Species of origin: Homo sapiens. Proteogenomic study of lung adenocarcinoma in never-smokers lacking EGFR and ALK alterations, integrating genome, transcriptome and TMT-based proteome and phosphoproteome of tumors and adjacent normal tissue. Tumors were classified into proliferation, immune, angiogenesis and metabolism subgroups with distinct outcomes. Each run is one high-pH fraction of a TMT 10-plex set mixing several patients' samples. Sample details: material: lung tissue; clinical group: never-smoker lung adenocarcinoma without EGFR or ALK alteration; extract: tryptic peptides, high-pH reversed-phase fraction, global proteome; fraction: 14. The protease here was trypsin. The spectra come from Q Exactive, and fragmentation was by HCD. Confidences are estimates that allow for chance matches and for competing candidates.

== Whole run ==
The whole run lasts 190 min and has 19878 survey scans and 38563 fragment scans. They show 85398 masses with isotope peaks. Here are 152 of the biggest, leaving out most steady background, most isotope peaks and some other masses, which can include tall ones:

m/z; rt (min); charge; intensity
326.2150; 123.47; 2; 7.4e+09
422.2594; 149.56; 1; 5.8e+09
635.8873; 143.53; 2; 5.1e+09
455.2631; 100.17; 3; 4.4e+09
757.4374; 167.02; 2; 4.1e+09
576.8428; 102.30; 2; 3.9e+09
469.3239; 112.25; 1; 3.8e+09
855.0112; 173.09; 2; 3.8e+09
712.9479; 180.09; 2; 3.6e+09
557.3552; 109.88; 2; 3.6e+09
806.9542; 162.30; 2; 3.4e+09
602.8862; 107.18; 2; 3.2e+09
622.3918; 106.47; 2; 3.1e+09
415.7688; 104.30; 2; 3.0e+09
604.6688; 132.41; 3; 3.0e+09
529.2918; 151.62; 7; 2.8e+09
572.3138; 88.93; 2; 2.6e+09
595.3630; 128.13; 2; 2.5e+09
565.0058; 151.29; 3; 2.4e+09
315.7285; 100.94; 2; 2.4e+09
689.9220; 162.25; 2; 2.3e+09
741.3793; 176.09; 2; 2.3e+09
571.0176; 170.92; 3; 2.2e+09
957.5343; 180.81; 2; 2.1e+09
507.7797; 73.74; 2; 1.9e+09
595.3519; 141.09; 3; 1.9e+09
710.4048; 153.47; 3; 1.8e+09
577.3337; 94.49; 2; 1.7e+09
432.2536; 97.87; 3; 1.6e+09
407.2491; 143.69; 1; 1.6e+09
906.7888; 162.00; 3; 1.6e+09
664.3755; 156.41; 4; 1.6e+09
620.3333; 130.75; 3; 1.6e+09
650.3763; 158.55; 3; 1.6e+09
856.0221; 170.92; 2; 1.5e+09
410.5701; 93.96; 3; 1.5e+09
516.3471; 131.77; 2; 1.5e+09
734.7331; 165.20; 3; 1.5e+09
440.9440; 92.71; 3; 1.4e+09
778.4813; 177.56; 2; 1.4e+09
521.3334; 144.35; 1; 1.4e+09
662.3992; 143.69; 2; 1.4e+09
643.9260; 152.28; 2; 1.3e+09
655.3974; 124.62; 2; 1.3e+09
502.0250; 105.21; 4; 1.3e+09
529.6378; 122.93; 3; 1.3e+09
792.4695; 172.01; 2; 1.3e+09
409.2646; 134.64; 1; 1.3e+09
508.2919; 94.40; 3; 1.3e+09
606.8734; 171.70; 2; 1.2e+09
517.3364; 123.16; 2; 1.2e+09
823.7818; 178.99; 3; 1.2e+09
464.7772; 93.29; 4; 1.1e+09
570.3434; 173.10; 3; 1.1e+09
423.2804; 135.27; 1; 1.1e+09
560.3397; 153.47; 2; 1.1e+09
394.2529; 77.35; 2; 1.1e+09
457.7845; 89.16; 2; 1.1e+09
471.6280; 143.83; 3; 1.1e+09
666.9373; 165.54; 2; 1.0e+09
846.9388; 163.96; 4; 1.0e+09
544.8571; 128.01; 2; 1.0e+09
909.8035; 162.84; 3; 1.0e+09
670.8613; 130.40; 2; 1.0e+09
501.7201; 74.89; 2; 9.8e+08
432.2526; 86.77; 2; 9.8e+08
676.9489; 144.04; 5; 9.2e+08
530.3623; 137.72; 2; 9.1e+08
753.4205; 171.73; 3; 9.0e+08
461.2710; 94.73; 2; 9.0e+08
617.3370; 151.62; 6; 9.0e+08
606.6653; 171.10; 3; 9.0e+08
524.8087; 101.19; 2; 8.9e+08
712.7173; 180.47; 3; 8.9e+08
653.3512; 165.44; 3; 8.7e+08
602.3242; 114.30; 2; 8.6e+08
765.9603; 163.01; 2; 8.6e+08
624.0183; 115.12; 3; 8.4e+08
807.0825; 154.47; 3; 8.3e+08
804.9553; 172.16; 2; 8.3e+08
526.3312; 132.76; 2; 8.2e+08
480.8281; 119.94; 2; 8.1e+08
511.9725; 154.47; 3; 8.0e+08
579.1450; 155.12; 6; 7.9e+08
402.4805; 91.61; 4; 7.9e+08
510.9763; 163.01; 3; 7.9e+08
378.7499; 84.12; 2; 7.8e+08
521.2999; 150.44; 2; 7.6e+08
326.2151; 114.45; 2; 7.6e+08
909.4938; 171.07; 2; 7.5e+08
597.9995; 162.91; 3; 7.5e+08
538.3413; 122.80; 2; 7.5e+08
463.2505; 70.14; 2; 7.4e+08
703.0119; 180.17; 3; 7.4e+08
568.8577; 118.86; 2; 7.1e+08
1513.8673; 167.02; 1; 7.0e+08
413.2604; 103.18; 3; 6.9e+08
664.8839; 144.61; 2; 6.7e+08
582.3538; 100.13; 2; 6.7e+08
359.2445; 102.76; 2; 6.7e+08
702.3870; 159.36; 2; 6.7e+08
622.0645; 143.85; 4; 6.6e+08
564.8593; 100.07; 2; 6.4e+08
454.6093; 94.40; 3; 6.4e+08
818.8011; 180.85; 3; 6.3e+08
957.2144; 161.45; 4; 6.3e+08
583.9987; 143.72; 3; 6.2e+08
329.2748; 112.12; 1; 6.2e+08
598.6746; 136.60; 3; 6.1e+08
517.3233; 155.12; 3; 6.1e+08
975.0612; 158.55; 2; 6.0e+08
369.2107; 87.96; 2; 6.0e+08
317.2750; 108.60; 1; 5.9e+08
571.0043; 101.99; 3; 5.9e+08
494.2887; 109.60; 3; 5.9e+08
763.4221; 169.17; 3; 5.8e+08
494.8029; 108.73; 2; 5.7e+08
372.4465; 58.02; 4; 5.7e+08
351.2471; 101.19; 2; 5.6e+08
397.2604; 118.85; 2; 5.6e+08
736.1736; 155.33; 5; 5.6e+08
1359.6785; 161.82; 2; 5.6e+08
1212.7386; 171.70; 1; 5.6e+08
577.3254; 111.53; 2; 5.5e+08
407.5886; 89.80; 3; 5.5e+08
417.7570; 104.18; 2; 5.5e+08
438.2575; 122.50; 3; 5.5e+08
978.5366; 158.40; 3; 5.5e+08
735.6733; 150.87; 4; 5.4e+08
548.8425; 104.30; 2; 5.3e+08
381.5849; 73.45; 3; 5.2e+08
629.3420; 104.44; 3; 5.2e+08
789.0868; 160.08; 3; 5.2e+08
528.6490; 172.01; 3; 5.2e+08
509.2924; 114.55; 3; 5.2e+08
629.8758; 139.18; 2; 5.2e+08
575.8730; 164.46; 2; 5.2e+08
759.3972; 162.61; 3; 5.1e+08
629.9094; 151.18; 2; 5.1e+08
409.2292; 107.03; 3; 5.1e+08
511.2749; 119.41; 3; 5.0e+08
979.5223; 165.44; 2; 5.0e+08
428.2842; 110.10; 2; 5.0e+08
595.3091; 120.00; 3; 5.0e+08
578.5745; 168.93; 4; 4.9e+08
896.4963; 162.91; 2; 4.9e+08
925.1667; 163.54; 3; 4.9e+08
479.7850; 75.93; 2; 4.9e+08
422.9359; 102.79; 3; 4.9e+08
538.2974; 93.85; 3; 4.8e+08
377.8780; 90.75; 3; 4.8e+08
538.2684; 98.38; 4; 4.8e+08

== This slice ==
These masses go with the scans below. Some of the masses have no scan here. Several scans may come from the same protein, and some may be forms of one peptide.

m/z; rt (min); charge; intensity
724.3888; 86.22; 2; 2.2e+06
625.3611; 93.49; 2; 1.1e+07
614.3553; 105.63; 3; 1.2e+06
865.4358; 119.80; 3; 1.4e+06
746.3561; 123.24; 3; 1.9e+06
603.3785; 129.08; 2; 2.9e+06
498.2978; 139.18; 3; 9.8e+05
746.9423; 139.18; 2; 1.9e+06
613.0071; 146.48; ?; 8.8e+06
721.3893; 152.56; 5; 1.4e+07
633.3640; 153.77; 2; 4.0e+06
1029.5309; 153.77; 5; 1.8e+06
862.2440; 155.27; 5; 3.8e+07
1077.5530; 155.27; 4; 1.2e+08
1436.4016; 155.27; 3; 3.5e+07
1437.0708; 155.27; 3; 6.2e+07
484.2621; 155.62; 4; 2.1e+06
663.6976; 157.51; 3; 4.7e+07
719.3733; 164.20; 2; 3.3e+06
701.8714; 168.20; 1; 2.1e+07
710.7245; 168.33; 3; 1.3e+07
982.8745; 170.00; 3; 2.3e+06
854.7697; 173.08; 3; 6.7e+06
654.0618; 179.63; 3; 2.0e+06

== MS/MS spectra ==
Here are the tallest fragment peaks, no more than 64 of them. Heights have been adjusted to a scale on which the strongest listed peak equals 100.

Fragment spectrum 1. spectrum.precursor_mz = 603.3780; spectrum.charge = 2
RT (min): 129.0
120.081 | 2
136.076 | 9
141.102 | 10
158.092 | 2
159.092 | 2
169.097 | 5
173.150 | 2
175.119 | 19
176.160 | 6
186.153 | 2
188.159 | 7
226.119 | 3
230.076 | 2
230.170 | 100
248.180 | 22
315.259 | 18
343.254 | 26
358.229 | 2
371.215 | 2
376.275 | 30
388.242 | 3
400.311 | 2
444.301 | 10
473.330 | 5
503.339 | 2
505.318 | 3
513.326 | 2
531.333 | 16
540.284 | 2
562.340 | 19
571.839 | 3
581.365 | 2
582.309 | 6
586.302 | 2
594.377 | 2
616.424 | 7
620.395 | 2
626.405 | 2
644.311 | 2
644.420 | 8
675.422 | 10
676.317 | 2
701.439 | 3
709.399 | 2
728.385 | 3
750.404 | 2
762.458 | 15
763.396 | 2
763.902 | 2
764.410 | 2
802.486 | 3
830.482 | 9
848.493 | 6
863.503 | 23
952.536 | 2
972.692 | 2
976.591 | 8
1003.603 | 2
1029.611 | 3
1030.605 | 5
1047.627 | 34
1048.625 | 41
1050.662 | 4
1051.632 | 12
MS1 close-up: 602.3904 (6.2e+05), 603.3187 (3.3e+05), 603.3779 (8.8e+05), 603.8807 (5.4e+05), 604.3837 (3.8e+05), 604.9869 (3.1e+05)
Interpreted peaks:
- 230.17: tag ion
- 315.26: a1
- 343.25: b1
- 376.28: y1
- 444.30: b2
- 503.34: a3
- 505.32: y2
- 513.33: b3-H2O
- 531.33: b3
- 562.34: y3
- 594.38: parent-H2O++
- 616.42: a4
- 626.41: b4-H2O
- 644.42: b4
- 675.42: y4
- 701.44: b5
- 762.46: y5
- 802.49: a6
- 830.48: b6
- 863.50: y6
Candidates, best first:
1. (tmt)-LTSLGEK(tmt) (high, 99%)

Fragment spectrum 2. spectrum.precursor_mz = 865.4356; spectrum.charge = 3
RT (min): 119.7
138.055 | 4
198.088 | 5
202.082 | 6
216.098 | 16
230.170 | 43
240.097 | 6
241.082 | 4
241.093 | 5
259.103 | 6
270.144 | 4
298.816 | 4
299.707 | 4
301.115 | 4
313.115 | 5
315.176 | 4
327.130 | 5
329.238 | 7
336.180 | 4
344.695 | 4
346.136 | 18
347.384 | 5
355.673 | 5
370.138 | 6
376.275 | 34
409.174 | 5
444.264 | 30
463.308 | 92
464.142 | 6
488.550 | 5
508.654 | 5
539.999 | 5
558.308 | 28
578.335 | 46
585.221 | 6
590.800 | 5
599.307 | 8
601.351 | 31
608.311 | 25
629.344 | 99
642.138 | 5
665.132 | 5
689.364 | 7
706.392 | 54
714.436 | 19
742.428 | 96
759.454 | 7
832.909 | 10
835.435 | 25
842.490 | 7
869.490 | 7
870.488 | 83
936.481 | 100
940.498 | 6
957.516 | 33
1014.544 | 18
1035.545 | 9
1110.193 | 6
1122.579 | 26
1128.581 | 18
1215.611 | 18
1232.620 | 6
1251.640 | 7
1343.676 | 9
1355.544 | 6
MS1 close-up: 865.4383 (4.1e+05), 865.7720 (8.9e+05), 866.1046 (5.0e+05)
Interpreted peaks:
- 198.09: QS-H2O internal
- 202.08: NS internal
- 216.10: QS internal
- 230.17: tag ion
- 241.09: SGN-H2O internal
- 259.10: SGN internal
- 301.12: DNA internal
- 329.24: b1
- 344.70: y4-H2O++
- 346.14: SGNS internal
- 376.28: y1
- 444.26: b2
- 463.31: y2
- 558.31: b3
- 578.34: y3
- 601.35: a4
- 629.34: b4
- 689.36: y4-NH3
- 706.39: y4
- 714.44: a5
- 742.43: b5
- 835.44: y5
- 842.49: a6
- 870.49: b6
- 936.48: y6
- 940.50: b7-NH3
- 957.52: b7
- 1014.54: b8
- 1035.55: y7
- 1122.58: y8
- 1128.58: b9
- 1215.61: b10
- 1251.64: y9
- 1343.68: b11
Candidates, best first:
1. (tmt)-VDNALQSGNSQESVTEQDSK(tmt) (high, 99%)

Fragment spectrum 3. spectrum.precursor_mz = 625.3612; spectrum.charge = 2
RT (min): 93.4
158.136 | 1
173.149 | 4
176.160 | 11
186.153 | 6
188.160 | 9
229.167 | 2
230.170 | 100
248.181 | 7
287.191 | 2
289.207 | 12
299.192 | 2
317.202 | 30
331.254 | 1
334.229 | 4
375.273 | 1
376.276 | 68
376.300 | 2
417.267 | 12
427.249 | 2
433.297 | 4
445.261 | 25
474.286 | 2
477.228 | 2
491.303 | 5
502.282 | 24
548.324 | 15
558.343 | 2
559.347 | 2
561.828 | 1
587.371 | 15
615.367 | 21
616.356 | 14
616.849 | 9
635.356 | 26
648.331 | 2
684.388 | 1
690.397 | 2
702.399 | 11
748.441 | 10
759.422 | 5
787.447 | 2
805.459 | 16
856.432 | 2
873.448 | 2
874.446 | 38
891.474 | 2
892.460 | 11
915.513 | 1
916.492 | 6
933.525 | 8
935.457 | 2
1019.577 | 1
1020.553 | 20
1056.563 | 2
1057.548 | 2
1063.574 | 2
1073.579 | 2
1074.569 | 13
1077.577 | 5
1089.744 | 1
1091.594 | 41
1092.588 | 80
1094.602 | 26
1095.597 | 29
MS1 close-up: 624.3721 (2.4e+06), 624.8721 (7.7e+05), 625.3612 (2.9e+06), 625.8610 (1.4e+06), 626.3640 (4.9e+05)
Interpreted peaks:
- 230.17: tag ion
- 289.21: a1
- 317.20: b1
- 376.28: y1
- 417.27: a2
- 427.25: b2-H2O
- 445.26: b2
- 474.29: a3
- 491.30: y2
- 502.28: b3
- 548.32: y3
- 587.37: a4
- 615.37: b4
- 616.36: parent-H2O++
- 616.85: parent-NH3++
- 635.36: y4
- 684.39: b5-H2O
- 702.40: b5
- 748.44: y5
- 759.42: b6
- 787.45: y6-H2O
- 805.46: y6
- 856.43: b7-H2O
- 874.45: b7
- 915.51: y7-H2O
- 916.49: y7-NH3
- 933.53: y7
Candidates, best first:
1. (tmt)-SQGLSGDK(tmt) (high, 99%)

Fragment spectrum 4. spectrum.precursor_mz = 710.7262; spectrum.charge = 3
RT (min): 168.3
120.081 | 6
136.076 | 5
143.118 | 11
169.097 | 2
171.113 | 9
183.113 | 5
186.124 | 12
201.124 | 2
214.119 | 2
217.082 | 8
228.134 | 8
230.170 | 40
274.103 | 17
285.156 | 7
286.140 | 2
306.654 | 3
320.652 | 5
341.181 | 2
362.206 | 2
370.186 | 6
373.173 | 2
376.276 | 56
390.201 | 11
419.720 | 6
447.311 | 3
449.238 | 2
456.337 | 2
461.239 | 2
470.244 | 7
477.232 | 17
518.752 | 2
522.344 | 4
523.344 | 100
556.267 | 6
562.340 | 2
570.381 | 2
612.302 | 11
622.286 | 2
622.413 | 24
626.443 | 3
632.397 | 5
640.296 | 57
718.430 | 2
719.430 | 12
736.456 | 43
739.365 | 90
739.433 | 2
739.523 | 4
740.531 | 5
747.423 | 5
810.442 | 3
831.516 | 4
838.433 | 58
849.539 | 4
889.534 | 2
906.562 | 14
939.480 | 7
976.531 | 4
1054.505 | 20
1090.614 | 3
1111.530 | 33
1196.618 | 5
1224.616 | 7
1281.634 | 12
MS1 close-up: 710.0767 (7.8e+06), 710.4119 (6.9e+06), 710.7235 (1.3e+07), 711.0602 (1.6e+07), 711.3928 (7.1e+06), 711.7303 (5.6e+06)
Interpreted peaks:
- 120.08: immonium F
- 136.08: immonium Y
- 143.12: GL-CO internal
- 171.11: GL internal
- 183.11: VT-H2O internal
- 186.12: NV-CO internal
- 201.12: VT internal
- 214.12: NV internal
- 217.08: TN(deam) internal
- 228.13: IN internal
- 230.17: tag ion
- 274.10: TN(deam)G internal
- 285.16: GIN internal
- 286.14: N(deam)GL internal
- 362.21: a1
- 373.17: VTN(deam)G internal
- 376.28: y1
- 390.20: b1
- 449.24: a2
- 477.23: b2
- 523.34: y2
- 612.30: a3
- 622.29: b3-H2O
- 622.41: y3
- 640.30: b3
- 719.43: y4-NH3
- 736.46: y4
- 739.37: b4
- 810.44: a5
- 838.43: b5
- 849.54: y5
- 889.53: y6-NH3
- 906.56: y6
- 939.48: b6
- 1054.51: b7
- 1111.53: b8
- 1196.62: a9
- 1224.62: b9
- 1281.63: b10
Candidates, best first:
1. (tmt)-C(cam)SYVVTN(deam)GLGINVFK(tmt) (high, 99%)

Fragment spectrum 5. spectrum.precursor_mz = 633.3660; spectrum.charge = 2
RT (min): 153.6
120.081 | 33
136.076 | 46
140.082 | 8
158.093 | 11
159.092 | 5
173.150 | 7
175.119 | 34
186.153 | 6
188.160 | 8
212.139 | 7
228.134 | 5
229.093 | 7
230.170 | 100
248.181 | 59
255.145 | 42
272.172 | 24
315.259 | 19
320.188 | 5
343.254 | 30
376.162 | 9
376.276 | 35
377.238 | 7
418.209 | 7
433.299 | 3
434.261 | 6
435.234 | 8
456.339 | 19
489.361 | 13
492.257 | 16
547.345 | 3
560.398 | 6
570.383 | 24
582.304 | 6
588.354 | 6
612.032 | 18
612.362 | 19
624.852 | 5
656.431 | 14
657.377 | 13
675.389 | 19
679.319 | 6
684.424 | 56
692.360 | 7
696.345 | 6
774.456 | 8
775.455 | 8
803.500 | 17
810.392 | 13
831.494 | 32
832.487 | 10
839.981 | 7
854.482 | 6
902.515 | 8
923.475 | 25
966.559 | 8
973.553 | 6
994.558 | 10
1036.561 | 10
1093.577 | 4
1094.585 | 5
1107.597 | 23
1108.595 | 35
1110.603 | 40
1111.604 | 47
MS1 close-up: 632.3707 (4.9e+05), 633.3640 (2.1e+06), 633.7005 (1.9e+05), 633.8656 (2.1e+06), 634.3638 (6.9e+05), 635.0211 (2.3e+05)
Interpreted peaks:
- 120.08: immonium F
- 136.08: immonium Y
- 158.09: y1-NH3
- 175.12: y1
- 228.13: LN internal
- 229.09: NN internal
- 230.17: tag ion
- 255.15: y2-NH3
- 272.17: y2
- 315.26: a1
- 343.25: b1
- 376.16: NNF internal
- 418.21: y3-NH3
- 435.23: y3
- 456.34: b2
- 570.38: b3
- 582.30: y4
- 624.85: parent-NH3++
- 656.43: a4
- 679.32: y5-NH3
- 684.42: b4
- 696.35: y5
- 803.50: a5
- 810.39: y6
- 831.49: b5
- 923.48: y7
- 966.56: a6
- 994.56: b6
Candidates, best first:
1. (tmt)-LLNNFYPR (high, 99%)

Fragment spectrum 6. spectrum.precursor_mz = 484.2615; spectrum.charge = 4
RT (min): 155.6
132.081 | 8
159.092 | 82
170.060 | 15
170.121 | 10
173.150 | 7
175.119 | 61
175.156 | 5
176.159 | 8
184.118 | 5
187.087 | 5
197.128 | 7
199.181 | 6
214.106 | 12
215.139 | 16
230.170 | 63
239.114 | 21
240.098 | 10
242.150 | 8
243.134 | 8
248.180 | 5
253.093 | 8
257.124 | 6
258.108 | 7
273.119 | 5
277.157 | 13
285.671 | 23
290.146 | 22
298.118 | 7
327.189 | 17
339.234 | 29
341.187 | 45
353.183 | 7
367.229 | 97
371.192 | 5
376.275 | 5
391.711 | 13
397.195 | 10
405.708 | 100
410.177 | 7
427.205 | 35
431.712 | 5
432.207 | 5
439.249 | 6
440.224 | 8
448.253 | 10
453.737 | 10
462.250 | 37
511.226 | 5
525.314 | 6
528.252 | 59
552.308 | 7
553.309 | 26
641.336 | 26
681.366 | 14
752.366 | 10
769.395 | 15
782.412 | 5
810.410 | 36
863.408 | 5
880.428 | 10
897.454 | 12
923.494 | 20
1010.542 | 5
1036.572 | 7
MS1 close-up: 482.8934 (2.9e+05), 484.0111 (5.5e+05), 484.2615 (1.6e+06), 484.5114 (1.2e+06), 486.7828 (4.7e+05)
Interpreted peaks:
- 159.09: immonium W
- 175.12: y1
- 184.12: b1++
- 197.13: LT-H2O internal
- 214.11: y3++
- 215.14: LT internal
- 230.17: tag ion
- 239.11: TH internal
- 240.10: QE-H2O internal
- 242.15: IQ internal
- 243.13: EL internal
- 253.09: HD internal
- 257.12: QQ internal
- 258.11: QE internal
- 273.12: y2-NH3
- 277.16: b2++
- 290.15: y2
- 339.23: a1
- 341.19: b3++
- 353.18: QEL-H2O internal
- 367.23: b1
- 371.19: QEL internal
- 397.20: b4-NH3++
- 405.71: b4++
- 410.18: y3-NH3
- 427.21: y3
- 440.22: y7-H2O++
- 453.74: b5-NH3++
- 462.25: b5++
- 511.23: y4-NH3
- 525.31: a2
- 528.25: y4
- 553.31: b2
- 641.34: y5
- 681.37: b3
- 752.37: y6-NH3
- 769.40: y6
- 782.41: a4
- 810.41: b4
- 880.43: y7-NH3
- 897.45: y7
- 923.49: b5
- 1010.54: y8
- 1036.57: b6
Candidates, best first:
1. (tmt)-HWQELIQQLTHDR as its M+1 isotope (high, 99%)

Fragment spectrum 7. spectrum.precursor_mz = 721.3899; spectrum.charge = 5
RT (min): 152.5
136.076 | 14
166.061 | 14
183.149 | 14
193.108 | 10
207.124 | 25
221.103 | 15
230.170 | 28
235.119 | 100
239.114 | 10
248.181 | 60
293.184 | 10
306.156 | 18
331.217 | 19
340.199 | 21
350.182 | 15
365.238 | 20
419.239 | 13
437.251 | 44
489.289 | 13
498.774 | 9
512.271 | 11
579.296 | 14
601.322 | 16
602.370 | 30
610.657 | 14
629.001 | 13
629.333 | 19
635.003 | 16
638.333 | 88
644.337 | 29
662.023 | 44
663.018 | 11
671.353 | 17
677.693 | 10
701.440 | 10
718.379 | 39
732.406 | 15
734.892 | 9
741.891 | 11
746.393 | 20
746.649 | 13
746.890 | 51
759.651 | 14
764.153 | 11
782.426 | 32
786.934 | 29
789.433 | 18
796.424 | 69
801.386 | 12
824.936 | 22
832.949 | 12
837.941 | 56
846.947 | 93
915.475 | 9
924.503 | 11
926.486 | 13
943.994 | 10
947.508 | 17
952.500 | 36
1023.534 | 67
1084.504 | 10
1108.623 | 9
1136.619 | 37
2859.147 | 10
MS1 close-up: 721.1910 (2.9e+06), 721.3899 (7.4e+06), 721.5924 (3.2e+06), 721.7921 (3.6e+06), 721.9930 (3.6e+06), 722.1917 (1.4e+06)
Interpreted peaks: no ion series assigned
Candidates, best first: no peptide assigned

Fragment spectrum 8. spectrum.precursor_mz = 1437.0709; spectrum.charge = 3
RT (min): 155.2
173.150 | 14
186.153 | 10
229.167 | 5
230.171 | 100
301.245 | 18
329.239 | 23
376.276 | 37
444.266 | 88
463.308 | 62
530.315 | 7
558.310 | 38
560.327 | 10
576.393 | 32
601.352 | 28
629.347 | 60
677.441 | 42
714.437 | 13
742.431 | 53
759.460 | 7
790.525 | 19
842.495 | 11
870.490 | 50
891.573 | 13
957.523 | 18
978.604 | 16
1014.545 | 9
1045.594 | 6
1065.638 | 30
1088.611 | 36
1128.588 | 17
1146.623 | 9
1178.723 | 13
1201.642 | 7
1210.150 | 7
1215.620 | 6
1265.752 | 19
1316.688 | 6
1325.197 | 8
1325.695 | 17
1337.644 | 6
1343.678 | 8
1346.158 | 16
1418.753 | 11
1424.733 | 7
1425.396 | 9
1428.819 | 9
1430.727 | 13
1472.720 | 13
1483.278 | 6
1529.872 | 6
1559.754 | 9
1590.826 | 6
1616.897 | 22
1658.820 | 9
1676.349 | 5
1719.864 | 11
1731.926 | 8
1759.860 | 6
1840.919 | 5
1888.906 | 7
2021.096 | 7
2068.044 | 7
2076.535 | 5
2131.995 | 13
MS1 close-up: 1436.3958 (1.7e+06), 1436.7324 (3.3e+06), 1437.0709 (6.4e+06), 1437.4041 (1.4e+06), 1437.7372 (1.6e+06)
Interpreted peaks:
- 230.17: tag ion
- 301.25: a1
- 329.24: b1
- 376.28: y1
- 444.27: b2
- 463.31: y2
- 530.32: a3
- 558.31: b3
- 560.33: DSK(tmt) internal
- 576.39: y3
- 601.35: a4
- 629.35: b4
- 677.44: y4
- 714.44: a5
- 742.43: b5
- 790.53: y5
- 842.50: a6
- 870.49: b6
- 891.57: y6
- 957.52: b7
- 978.60: y7
- 1014.55: b8
- 1065.64: y8
- 1088.61: y16++
- 1128.59: b9
- 1178.72: y9
- 1201.64: y18-NH3++
- 1210.15: y18++
- 1215.62: b10
- 1265.75: y10
- 1316.69: y20-NH3++
- 1325.20: y20++
- 1325.70: y20++ isotope
- 1337.64: b21-NH3++
- 1343.68: b11
- 1346.16: b21++
- 1428.82: y11
- 1430.73: parent-NH3+++
- 1472.72: b12
- 1529.87: y12
- 1559.75: b13
- 1616.90: y13
- 1658.82: b14
- 1731.93: y14
- 1759.86: b15
- 1888.91: b16
- 2132.00: b18
Candidates, best first:
1. (tmt)-VDNALQSGNSQESVTEQDSK(tmt)DSTYSLSSTLTLSK(tmt) as its M+2 isotope (high, 98%)

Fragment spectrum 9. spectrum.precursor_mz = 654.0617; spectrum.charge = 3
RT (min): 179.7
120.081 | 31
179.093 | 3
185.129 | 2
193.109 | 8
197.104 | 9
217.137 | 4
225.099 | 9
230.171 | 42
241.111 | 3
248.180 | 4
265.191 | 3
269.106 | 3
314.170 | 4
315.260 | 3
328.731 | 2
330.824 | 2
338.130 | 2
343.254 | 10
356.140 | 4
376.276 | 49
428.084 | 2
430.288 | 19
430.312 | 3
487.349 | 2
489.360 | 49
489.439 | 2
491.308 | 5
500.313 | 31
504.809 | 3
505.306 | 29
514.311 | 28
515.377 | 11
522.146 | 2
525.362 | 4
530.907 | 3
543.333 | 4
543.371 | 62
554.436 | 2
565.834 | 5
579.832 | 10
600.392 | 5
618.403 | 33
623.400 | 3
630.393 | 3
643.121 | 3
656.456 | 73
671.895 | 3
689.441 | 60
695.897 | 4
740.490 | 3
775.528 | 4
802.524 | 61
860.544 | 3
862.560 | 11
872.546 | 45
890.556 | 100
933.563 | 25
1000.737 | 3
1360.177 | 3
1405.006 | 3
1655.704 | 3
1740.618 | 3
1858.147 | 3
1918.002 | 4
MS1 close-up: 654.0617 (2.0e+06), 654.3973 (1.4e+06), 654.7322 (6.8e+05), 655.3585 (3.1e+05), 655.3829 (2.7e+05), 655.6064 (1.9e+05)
Interpreted peaks:
- 120.08: immonium F
- 185.13: LA internal
- 197.10: SH-CO internal
- 225.10: SH internal
- 230.17: tag ion
- 241.11: HM-CO internal
- 269.11: HM internal
- 314.17: LAE internal
- 315.26: a1
- 338.13: SHM-H2O internal
- 343.25: b1
- 356.14: SHM internal
- 376.28: y1
- 430.29: b2
- 489.36: y2
- 505.31: b7-H2O++
- 514.31: b7++
- 515.38: a3
- 525.36: b3-H2O
- 543.37: b3
- 579.83: b8++
- 600.39: y3-H2O
- 618.40: y3
- 656.46: b4
- 671.90: b10++
- 689.44: y4
- 802.52: y5
- 862.56: a6
- 872.55: b6-H2O
- 890.56: b6
- 933.56: y6
Candidates, best first:
1. (tmt)-LSLIFSHMLAEIK(tmt) (medium, 80%)
2. (tmt)-LSLIFSHMLAELK(tmt) (very low, 20%)

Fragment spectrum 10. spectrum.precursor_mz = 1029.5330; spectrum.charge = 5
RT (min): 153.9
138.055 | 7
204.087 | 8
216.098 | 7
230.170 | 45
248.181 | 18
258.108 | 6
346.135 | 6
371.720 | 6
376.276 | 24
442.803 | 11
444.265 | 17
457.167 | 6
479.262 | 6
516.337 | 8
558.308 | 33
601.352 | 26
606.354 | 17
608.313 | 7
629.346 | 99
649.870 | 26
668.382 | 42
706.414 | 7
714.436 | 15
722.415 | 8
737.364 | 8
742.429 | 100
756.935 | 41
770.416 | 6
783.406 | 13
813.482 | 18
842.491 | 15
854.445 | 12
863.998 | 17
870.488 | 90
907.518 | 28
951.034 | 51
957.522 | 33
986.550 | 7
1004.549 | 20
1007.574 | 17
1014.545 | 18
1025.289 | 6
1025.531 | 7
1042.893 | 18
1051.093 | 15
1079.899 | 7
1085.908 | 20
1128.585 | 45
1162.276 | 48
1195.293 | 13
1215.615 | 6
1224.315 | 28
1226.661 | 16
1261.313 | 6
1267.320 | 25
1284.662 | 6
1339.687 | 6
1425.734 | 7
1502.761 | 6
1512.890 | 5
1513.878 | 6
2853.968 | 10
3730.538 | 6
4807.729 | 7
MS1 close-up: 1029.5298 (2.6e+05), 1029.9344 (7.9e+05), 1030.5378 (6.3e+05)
Interpreted peaks:
- 216.10: QS internal
- 230.17: tag ion
- 258.11: QE internal
- 346.14: SGNS internal
- 376.28: y1
- 444.27: b2
- 516.34: SK(tmt)A internal
- 558.31: b3
- 601.35: a4
- 606.35: y6++
- 629.35: b4
- 649.87: y7++
- 668.38: y3
- 706.41: y8++
- 714.44: a5
- 742.43: b5
- 756.94: y9++
- 783.41: y4
- 813.48: y10++
- 842.49: a6
- 854.45: y5
- 864.00: y11++
- 870.49: b6
- 907.52: y12++
- 951.03: y13++
- 957.52: b7
- 986.55: a8
- 1004.55: y21+++
- 1007.57: y14++
- 1014.55: b8
- 1042.89: y22+++
- 1051.09: y15++
- 1128.59: b9
- 1162.28: y25+++
- 1195.29: y26+++
- 1215.62: b10
- 1224.32: y27+++
- 1226.66: y18++
- 1267.32: y28+++
Candidates, best first:
1. (tmt)-VDNALQSGNSQESVTEQDSK(tmt)DSTYSLSSTLTLSK(tmt)ADYEK(tmt) as its M+1 isotope (fairly high, 95%)

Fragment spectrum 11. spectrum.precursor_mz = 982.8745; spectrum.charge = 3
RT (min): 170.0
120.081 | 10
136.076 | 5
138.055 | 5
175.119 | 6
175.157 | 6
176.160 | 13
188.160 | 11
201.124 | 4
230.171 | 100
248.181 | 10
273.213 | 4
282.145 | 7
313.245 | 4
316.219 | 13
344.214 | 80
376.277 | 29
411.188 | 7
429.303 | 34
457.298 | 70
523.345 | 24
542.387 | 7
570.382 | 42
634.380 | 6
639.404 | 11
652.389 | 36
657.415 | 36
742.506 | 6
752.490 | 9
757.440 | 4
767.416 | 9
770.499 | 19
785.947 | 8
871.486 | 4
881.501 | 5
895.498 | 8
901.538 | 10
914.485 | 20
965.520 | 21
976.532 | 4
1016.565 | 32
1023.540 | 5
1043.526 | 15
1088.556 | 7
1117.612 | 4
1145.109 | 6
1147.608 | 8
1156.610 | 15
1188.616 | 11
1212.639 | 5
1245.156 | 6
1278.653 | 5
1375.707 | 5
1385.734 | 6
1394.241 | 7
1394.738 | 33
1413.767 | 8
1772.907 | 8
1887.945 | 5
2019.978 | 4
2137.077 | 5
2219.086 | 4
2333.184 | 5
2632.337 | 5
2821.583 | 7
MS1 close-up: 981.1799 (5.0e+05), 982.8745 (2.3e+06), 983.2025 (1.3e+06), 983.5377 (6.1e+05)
Interpreted peaks:
- 120.08: immonium F
- 201.12: IS internal
- 230.17: tag ion
- 316.22: a1
- 344.21: b1
- 376.28: y1
- 429.30: a2
- 457.30: b2
- 523.35: y2
- 542.39: a3
- 570.38: b3
- 634.38: y3-H2O
- 639.40: b4-H2O
- 652.39: y3
- 657.42: b4
- 742.51: a5
- 752.49: b5-H2O
- 757.44: y8++
- 767.42: y4
- 770.50: b5
- 785.95: y9++
- 871.49: y11++
- 895.50: b13++
- 901.54: b6
- 914.49: y5
- 965.52: y13++
- 976.53: parent-H2O+++
- 1016.57: b7
- 1043.53: y6
- 1088.56: y15++
- 1117.61: b8
- 1147.61: b17++
- 1156.61: y7
- 1188.62: y17++
- 1245.16: y18++
- 1375.71: b11
Candidates, best first:
1. (tmt)-NIISLMDTSGNGK(tmt)LEFDEFK(tmt) as its M+1 isotope (fairly high, 90%)

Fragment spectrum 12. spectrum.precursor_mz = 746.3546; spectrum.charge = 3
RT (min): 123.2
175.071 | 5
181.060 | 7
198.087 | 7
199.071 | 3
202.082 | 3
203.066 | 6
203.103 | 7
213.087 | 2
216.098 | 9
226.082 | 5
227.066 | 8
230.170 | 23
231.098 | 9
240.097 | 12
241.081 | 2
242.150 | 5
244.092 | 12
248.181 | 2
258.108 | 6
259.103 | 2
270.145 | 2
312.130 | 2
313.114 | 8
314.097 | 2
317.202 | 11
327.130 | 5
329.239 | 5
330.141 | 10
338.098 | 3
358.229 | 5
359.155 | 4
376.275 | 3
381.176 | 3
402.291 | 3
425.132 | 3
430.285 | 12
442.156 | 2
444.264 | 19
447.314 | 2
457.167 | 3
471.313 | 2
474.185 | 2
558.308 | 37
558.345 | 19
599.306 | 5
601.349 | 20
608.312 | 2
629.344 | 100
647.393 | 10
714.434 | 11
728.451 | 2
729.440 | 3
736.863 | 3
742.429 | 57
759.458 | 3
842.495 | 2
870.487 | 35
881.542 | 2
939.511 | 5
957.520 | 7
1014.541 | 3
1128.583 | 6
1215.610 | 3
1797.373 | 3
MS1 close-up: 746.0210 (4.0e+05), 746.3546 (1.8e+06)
Relative to scan 2, the neutral mass is about 357.24 Da lighter. Recurring here: that scan's b3, b4, b5, b6, b7, b8, b9 and b10.
Interpreted peaks:
- 198.09: QS-H2O internal
- 202.08: NS internal
- 203.07: y2-H2O
- 203.10: TE-CO internal
- 213.09: TE-H2O internal
- 216.10: QS internal
- 230.17: tag ion
- 231.10: TE internal
- 240.10: QE-H2O internal
- 242.15: LQ internal
- 244.09: QD internal
- 258.11: QE internal
- 259.10: SGN internal
- 312.13: NSQ-H2O internal
- 329.24: b1
- 330.14: NSQ internal
- 359.16: TEQ internal
- 444.26: b2
- 474.19: TEQD internal
- 558.31: b3
- 601.35: a4
- 629.34: b4
- 714.43: a5
- 742.43: b5
- 842.50: a6
- 870.49: b6
- 939.51: b7-H2O
- 957.52: b7
- 1014.54: b8
- 1128.58: b9
- 1215.61: b10
Candidates, best first:
1. (tmt)-VDNALQSGNSQESVTEQDS (fairly high, 90%)

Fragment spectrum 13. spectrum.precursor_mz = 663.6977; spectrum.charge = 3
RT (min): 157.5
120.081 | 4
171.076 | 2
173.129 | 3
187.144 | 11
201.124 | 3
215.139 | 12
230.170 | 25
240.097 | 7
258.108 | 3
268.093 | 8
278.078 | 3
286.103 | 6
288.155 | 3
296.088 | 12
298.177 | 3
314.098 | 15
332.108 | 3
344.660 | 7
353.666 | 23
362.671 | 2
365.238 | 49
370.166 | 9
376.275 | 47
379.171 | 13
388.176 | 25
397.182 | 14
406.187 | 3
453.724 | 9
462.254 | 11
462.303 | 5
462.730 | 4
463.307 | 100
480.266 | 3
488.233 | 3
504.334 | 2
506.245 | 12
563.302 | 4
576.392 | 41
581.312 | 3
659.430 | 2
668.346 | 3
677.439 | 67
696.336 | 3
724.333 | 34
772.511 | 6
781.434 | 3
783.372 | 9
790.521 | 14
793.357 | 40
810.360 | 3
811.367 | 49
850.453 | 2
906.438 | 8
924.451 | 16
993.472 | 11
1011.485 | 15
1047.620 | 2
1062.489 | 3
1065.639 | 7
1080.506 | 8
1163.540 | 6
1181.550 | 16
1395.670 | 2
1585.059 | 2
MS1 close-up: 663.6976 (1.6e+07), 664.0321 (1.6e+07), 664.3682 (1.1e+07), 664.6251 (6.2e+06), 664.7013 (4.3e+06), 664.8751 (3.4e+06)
Interpreted peaks:
- 173.13: SL-CO internal
- 187.14: TL-CO internal
- 201.12: SL internal
- 215.14: TL internal
- 230.17: tag ion
- 288.16: SLS internal
- 376.28: y1
- 463.31: y2
- 576.39: y3
- 659.43: y4-H2O
- 677.44: y4
- 696.34: a4
- 724.33: b4
- 772.51: y5-H2O
- 783.37: a5
- 790.52: y5
- 793.36: b5-H2O
- 811.37: b5
- 906.44: b6-H2O
- 924.45: b6
- 993.47: b7-H2O
- 1011.49: b7
- 1047.62: y8-H2O
- 1065.64: y8
- 1080.51: b8-H2O
- 1181.55: b9-H2O
Candidates, best first:
1. (tmt)-DS(fo)TYSLSSTLTLSK(tmt) (low, 50%)
2. (tmt)-DST(fo)YSLSSTLTLSK(tmt) (very low, 35%)

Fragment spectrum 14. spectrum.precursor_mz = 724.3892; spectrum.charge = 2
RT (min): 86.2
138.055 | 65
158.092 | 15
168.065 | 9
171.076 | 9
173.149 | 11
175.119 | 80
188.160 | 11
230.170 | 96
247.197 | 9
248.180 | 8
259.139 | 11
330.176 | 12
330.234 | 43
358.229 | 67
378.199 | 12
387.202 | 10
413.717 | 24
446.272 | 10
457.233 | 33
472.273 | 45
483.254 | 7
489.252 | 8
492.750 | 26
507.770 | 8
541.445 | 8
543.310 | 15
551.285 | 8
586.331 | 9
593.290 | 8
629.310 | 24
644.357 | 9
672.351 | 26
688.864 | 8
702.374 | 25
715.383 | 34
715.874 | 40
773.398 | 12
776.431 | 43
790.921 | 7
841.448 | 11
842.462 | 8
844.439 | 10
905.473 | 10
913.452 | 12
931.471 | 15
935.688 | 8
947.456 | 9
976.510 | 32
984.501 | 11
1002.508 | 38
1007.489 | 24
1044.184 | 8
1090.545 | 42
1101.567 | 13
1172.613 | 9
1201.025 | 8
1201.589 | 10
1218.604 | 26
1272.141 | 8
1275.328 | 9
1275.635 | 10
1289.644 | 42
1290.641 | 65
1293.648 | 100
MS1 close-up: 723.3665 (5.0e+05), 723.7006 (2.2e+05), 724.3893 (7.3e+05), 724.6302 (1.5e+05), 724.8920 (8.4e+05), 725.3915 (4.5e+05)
Interpreted peaks:
- 158.09: y1-NH3
- 175.12: y1
- 230.17: tag ion
- 259.14: y2-NH3
- 330.18: y3-NH3
- 330.23: a1
- 358.23: b1
- 446.27: y4
- 472.27: b2
- 543.31: b3
- 586.33: y6-H2O
- 644.36: a4
- 672.35: b4
- 715.38: parent-H2O++
- 715.87: parent-NH3++
- 773.40: b5
- 776.43: y8
- 844.44: b6
- 905.47: y9
- 913.45: b7-H2O
- 931.47: b7
- 976.51: y10
- 984.50: b8-H2O
- 1002.51: b8
- 1090.55: y11
- 1101.57: b9
- 1172.61: b10
Candidates, best first:
1. (tmt)-QNAETASAVATR (high, 99%)

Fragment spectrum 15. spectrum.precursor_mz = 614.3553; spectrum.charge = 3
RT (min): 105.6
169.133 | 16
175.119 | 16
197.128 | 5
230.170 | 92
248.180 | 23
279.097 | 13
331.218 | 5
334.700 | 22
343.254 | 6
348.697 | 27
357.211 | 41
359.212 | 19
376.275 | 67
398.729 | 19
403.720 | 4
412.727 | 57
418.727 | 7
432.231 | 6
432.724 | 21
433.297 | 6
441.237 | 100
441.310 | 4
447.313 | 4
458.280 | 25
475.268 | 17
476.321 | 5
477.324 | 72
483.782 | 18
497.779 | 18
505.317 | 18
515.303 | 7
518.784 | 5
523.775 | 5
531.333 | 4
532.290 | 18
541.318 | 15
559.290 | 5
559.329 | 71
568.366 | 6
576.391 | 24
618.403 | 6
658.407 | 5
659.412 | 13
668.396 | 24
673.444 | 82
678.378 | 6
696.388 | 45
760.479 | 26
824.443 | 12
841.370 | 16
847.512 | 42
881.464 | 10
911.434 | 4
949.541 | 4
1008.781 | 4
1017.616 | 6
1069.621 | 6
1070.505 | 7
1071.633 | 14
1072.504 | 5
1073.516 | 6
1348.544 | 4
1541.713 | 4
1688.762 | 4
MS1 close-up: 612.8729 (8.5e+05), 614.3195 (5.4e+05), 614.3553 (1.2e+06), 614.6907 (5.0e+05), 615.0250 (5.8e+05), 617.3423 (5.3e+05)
Interpreted peaks:
- 169.13: PV-CO internal
- 197.13: PV internal
- 230.17: tag ion
- 331.22: a1
- 348.70: b4++
- 359.21: b1
- 376.28: y1
- 403.72: b5-H2O++
- 412.73: b5++
- 432.23: b6-H2O++
- 432.72: b6-NH3++
- 441.24: b6++
- 458.28: b2
- 477.32: y2
- 497.78: b7++
- 531.33: a3
- 532.29: b8-H2O++
- 541.32: b3-H2O
- 559.33: b3
- 576.39: y3
- 668.40: a4
- 673.44: y4
- 678.38: b4-H2O
- 696.39: b4
- 760.48: y5
- 824.44: b5
- 847.51: y6
- 881.46: b6
- 1017.62: y8
Candidates, best first:
1. (tmt)-EVTHQGLSSPVTK(tmt) (high, 99%)

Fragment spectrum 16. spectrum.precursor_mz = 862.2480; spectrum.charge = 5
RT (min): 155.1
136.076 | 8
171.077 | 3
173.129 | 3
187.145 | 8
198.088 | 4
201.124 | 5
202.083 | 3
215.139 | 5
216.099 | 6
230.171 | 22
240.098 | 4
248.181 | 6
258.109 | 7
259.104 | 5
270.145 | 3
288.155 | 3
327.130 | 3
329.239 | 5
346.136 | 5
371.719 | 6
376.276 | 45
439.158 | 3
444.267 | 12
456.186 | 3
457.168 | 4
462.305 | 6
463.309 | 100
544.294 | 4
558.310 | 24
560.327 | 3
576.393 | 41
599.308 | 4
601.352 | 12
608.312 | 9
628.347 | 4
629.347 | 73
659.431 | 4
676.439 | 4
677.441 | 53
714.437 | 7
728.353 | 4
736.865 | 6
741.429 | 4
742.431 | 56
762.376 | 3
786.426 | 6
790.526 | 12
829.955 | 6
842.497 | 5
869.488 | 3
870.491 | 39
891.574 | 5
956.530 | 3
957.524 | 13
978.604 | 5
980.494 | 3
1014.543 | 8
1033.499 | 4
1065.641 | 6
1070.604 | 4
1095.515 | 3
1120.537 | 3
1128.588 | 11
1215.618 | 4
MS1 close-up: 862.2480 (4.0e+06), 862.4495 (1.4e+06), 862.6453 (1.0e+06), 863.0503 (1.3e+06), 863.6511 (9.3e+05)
Compared with scan 2, the neutral mass is about 1712.92 Da heavier. Shared peaks include that scan's b5, b6, b7, b8, b9, b10, y1 and y2.
Interpreted peaks:
- 136.08: immonium Y
- 173.13: VT-CO internal
- 187.15: TL-CO internal
- 198.09: QS-H2O internal
- 201.12: VT internal
- 202.08: NS internal
- 215.14: TL internal
- 216.10: QS internal
- 230.17: tag ion
- 240.10: QE-H2O internal
- 258.11: QE internal
- 259.10: SGN internal
- 270.15: SVT-H2O internal
- 288.16: SVT internal
- 329.24: b1
- 346.14: SGNS internal
- 376.28: y1
- 444.27: b2
- 463.31: y2
- 558.31: b3
- 560.33: DSK(tmt) internal
- 576.39: y3
- 601.35: a4
- 629.35: b4
- 659.43: y4-H2O
- 677.44: y4
- 714.44: a5
- 742.43: b5
- 790.53: y5
- 842.50: a6
- 870.49: b6
- 891.57: y6
- 957.52: b7
- 978.60: y7
- 1014.54: b8
- 1065.64: y8
- 1128.59: b9
- 1215.62: b10
Candidates, best first:
1. (tmt)-VDNALQSGNSQESVTEQDSK(tmt)DSTYSLSSTLTLSK(tmt) (high, 99%)

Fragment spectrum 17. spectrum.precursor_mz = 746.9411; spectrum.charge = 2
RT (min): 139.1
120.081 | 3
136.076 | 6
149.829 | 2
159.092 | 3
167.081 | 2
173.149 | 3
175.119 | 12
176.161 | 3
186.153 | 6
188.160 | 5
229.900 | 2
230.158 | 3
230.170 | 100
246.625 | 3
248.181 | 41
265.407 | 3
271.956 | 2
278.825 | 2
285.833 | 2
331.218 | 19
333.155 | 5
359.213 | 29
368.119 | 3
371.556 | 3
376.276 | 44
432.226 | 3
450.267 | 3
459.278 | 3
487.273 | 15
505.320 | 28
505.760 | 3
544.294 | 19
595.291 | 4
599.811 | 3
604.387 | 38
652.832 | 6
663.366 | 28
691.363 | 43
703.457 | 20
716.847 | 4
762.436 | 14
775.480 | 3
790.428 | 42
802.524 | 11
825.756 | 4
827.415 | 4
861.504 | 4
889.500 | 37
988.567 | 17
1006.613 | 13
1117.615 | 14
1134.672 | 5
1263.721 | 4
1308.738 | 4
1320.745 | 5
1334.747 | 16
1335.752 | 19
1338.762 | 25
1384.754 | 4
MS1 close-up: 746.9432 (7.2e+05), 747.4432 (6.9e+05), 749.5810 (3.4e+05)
Interpreted peaks:
- 120.08: immonium F
- 230.17: tag ion
- 331.22: a1
- 333.16: QGF internal
- 359.21: b1
- 376.28: y1
- 432.23: QGFV internal
- 459.28: a2
- 487.27: b2
- 505.32: y2
- 544.29: b3
- 604.39: y3
- 663.37: a4
- 691.36: b4
- 703.46: y4
- 762.44: a5
- 790.43: b5
- 802.52: y5
- 861.50: a6
- 889.50: b6
- 988.57: b7
- 1006.61: y7
- 1117.62: b8
- 1134.67: y8
Candidates, best first:
1. (tmt)-EQGFVVVEK(tmt) (high, 99%)

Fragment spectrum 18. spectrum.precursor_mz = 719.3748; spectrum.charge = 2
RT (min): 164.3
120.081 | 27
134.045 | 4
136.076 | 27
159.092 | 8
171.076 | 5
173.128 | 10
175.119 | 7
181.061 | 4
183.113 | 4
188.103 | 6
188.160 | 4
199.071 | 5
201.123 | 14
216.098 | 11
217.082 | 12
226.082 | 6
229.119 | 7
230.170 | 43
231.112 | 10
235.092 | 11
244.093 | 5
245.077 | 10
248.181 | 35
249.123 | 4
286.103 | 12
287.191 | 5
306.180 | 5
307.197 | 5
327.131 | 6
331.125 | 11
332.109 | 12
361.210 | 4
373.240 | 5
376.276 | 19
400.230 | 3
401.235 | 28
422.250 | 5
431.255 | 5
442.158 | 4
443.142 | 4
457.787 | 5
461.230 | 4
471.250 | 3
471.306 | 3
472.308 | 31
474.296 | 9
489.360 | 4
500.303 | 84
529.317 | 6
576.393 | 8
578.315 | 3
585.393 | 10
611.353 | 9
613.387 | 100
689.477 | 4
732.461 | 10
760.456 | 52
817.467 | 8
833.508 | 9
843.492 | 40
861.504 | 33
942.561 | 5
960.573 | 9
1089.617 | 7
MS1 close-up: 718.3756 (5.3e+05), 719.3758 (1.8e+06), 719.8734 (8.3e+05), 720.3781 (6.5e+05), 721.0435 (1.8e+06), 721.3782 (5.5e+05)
Interpreted peaks:
- 120.08: immonium F
- 134.05: y1
- 173.13: TV-CO internal
- 183.11: TV-H2O internal
- 188.10: NT-CO internal
- 201.12: TV internal
- 216.10: NT internal
- 217.08: y2-H2O
- 226.08: EN-H2O internal
- 229.12: VE internal
- 230.17: tag ion
- 231.11: FT-H2O internal
- 235.09: y2
- 244.09: EN internal
- 249.12: FT internal
- 287.19: b1
- 331.13: y3-H2O
- 332.11: y3-NH3
- 373.24: a2
- 401.24: b2
- 472.31: a3
- 500.30: b3
- 585.39: a4
- 613.39: b4
- 732.46: a5
- 760.46: b5
- 833.51: a6
- 843.49: b6-H2O
- 861.50: b6
- 942.56: b7-H2O
- 960.57: b7
- 1089.62: b8
Candidates, best first:
1. (tmt)-GNVLFTVENTD (high, 99%)

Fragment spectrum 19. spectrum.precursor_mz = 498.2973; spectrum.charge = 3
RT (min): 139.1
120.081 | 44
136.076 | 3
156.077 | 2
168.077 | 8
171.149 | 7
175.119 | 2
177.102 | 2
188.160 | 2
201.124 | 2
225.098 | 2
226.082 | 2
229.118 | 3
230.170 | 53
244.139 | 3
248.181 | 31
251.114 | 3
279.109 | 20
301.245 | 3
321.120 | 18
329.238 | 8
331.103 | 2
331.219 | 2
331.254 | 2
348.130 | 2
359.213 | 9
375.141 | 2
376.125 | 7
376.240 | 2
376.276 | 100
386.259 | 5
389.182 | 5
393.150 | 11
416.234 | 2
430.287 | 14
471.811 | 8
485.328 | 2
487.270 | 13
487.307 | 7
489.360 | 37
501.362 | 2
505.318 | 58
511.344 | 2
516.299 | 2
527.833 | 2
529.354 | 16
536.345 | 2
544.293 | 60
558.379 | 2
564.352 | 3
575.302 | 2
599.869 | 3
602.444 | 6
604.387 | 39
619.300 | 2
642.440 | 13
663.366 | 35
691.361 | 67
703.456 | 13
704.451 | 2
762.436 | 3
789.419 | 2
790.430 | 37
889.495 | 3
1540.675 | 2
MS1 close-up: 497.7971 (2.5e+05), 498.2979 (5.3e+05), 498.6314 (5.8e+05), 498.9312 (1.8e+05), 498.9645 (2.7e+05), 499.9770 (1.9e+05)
The same neutral mass as scan 17, in a different charge state and at about the same time. The peaks in common include that scan's b3, b4, b5, b6, y1, y2, y3 and y4.
Interpreted peaks:
- 120.08: immonium F
- 201.12: VE-CO internal
- 229.12: VE internal
- 230.17: tag ion
- 331.22: a1
- 359.21: b1
- 376.28: y1
- 487.27: b2
- 487.31: y2-H2O
- 505.32: y2
- 516.30: a3
- 544.29: b3
- 604.39: y3
- 663.37: a4
- 691.36: b4
- 703.46: y4
- 762.44: a5
- 790.43: b5
- 889.50: b6
Candidates, best first:
1. (tmt)-EQGFVVVEK(tmt) (high, 99%)

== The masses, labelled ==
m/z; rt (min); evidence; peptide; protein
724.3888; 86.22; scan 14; (tmt)-QNAETASAVATR; NCOA7
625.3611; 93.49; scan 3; (tmt)-SQGLSGDK(tmt); PKP3
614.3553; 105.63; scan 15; (tmt)-EVTHQGLSSPVTK(tmt); IGKC (or a close relative)
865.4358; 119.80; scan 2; (tmt)-VDNALQSGNSQESVTEQDSK(tmt); IGKC (or a close relative)
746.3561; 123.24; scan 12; (tmt)-VDNALQSGNSQESVTEQDS; IGKC (or a close relative)
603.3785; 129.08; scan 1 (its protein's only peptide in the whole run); (tmt)-LTSLGEK(tmt); CALML4 (rests on one peptide)
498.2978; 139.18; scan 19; (tmt)-EQGFVVVEK(tmt); NCOA7
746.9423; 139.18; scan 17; (tmt)-EQGFVVVEK(tmt); NCOA7
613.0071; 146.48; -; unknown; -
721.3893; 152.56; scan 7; unknown; -
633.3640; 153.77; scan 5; (tmt)-LLNNFYPR; IGKC (or a close relative)
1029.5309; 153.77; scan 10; (tmt)-VDNALQSGNSQESVTEQDSK(tmt)DSTYSLSSTLTLSK(tmt)ADYEK(tmt) as its M+1 isotope; IGKC (or a close relative)
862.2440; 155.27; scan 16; (tmt)-VDNALQSGNSQESVTEQDSK(tmt)DSTYSLSSTLTLSK(tmt); IGKC (or a close relative)
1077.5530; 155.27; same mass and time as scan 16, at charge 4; (tmt)-VDNALQSGNSQESVTEQDSK(tmt)DSTYSLSSTLTLSK(tmt); IGKC (or a close relative)
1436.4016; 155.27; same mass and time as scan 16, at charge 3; (tmt)-VDNALQSGNSQESVTEQDSK(tmt)DSTYSLSSTLTLSK(tmt); IGKC (or a close relative)
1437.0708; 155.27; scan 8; (tmt)-VDNALQSGNSQESVTEQDSK(tmt)DSTYSLSSTLTLSK(tmt) as its M+2 isotope; IGKC (or a close relative)
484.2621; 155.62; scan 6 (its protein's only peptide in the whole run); (tmt)-HWQELIQQLTHDR as its M+1 isotope; LYST (rests on one peptide)
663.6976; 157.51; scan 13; (tmt)-DS(fo)TYSLSSTLTLSK(tmt) (site uncertain); IGKC (or a close relative)
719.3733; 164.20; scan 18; (tmt)-GNVLFTVENTD; NAMPT
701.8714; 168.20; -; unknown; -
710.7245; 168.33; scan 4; (tmt)-C(cam)SYVVTN(deam)GLGINVFK(tmt); NAMPT
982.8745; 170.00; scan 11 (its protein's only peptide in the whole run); (tmt)-NIISLMDTSGNGK(tmt)LEFDEFK(tmt) as its M+1 isotope; CAPN9 (rests on one peptide)
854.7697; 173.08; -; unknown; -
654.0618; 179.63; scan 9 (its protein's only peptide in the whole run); (tmt)-LSLIFSHMLAEIK(tmt) (I or L uncertain); CBLB (or a close relative) (rests on one peptide)

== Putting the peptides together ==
- Scans 2, 5, 8, 10, 12, 13, 15 and 16: 7 peptides of Immunoglobulin kappa constant (IGKC, P01834). These scans cover residues 28-35, 43-81 and 88-100 of its 107 residues. Each could also come from a close relative.
- Scans 4 and 18: 2 peptides of Nicotinamide phosphoribosyltransferase (NAMPT, P43490). These scans cover residues 128-138 and 401-415 of its 491 residues.
- Scans 14, 17 and 19: 2 peptides of Nuclear receptor coactivator 7 (NCOA7, Q8NI08). These scans cover residues 26-37 and 721-729 of its 942 residues.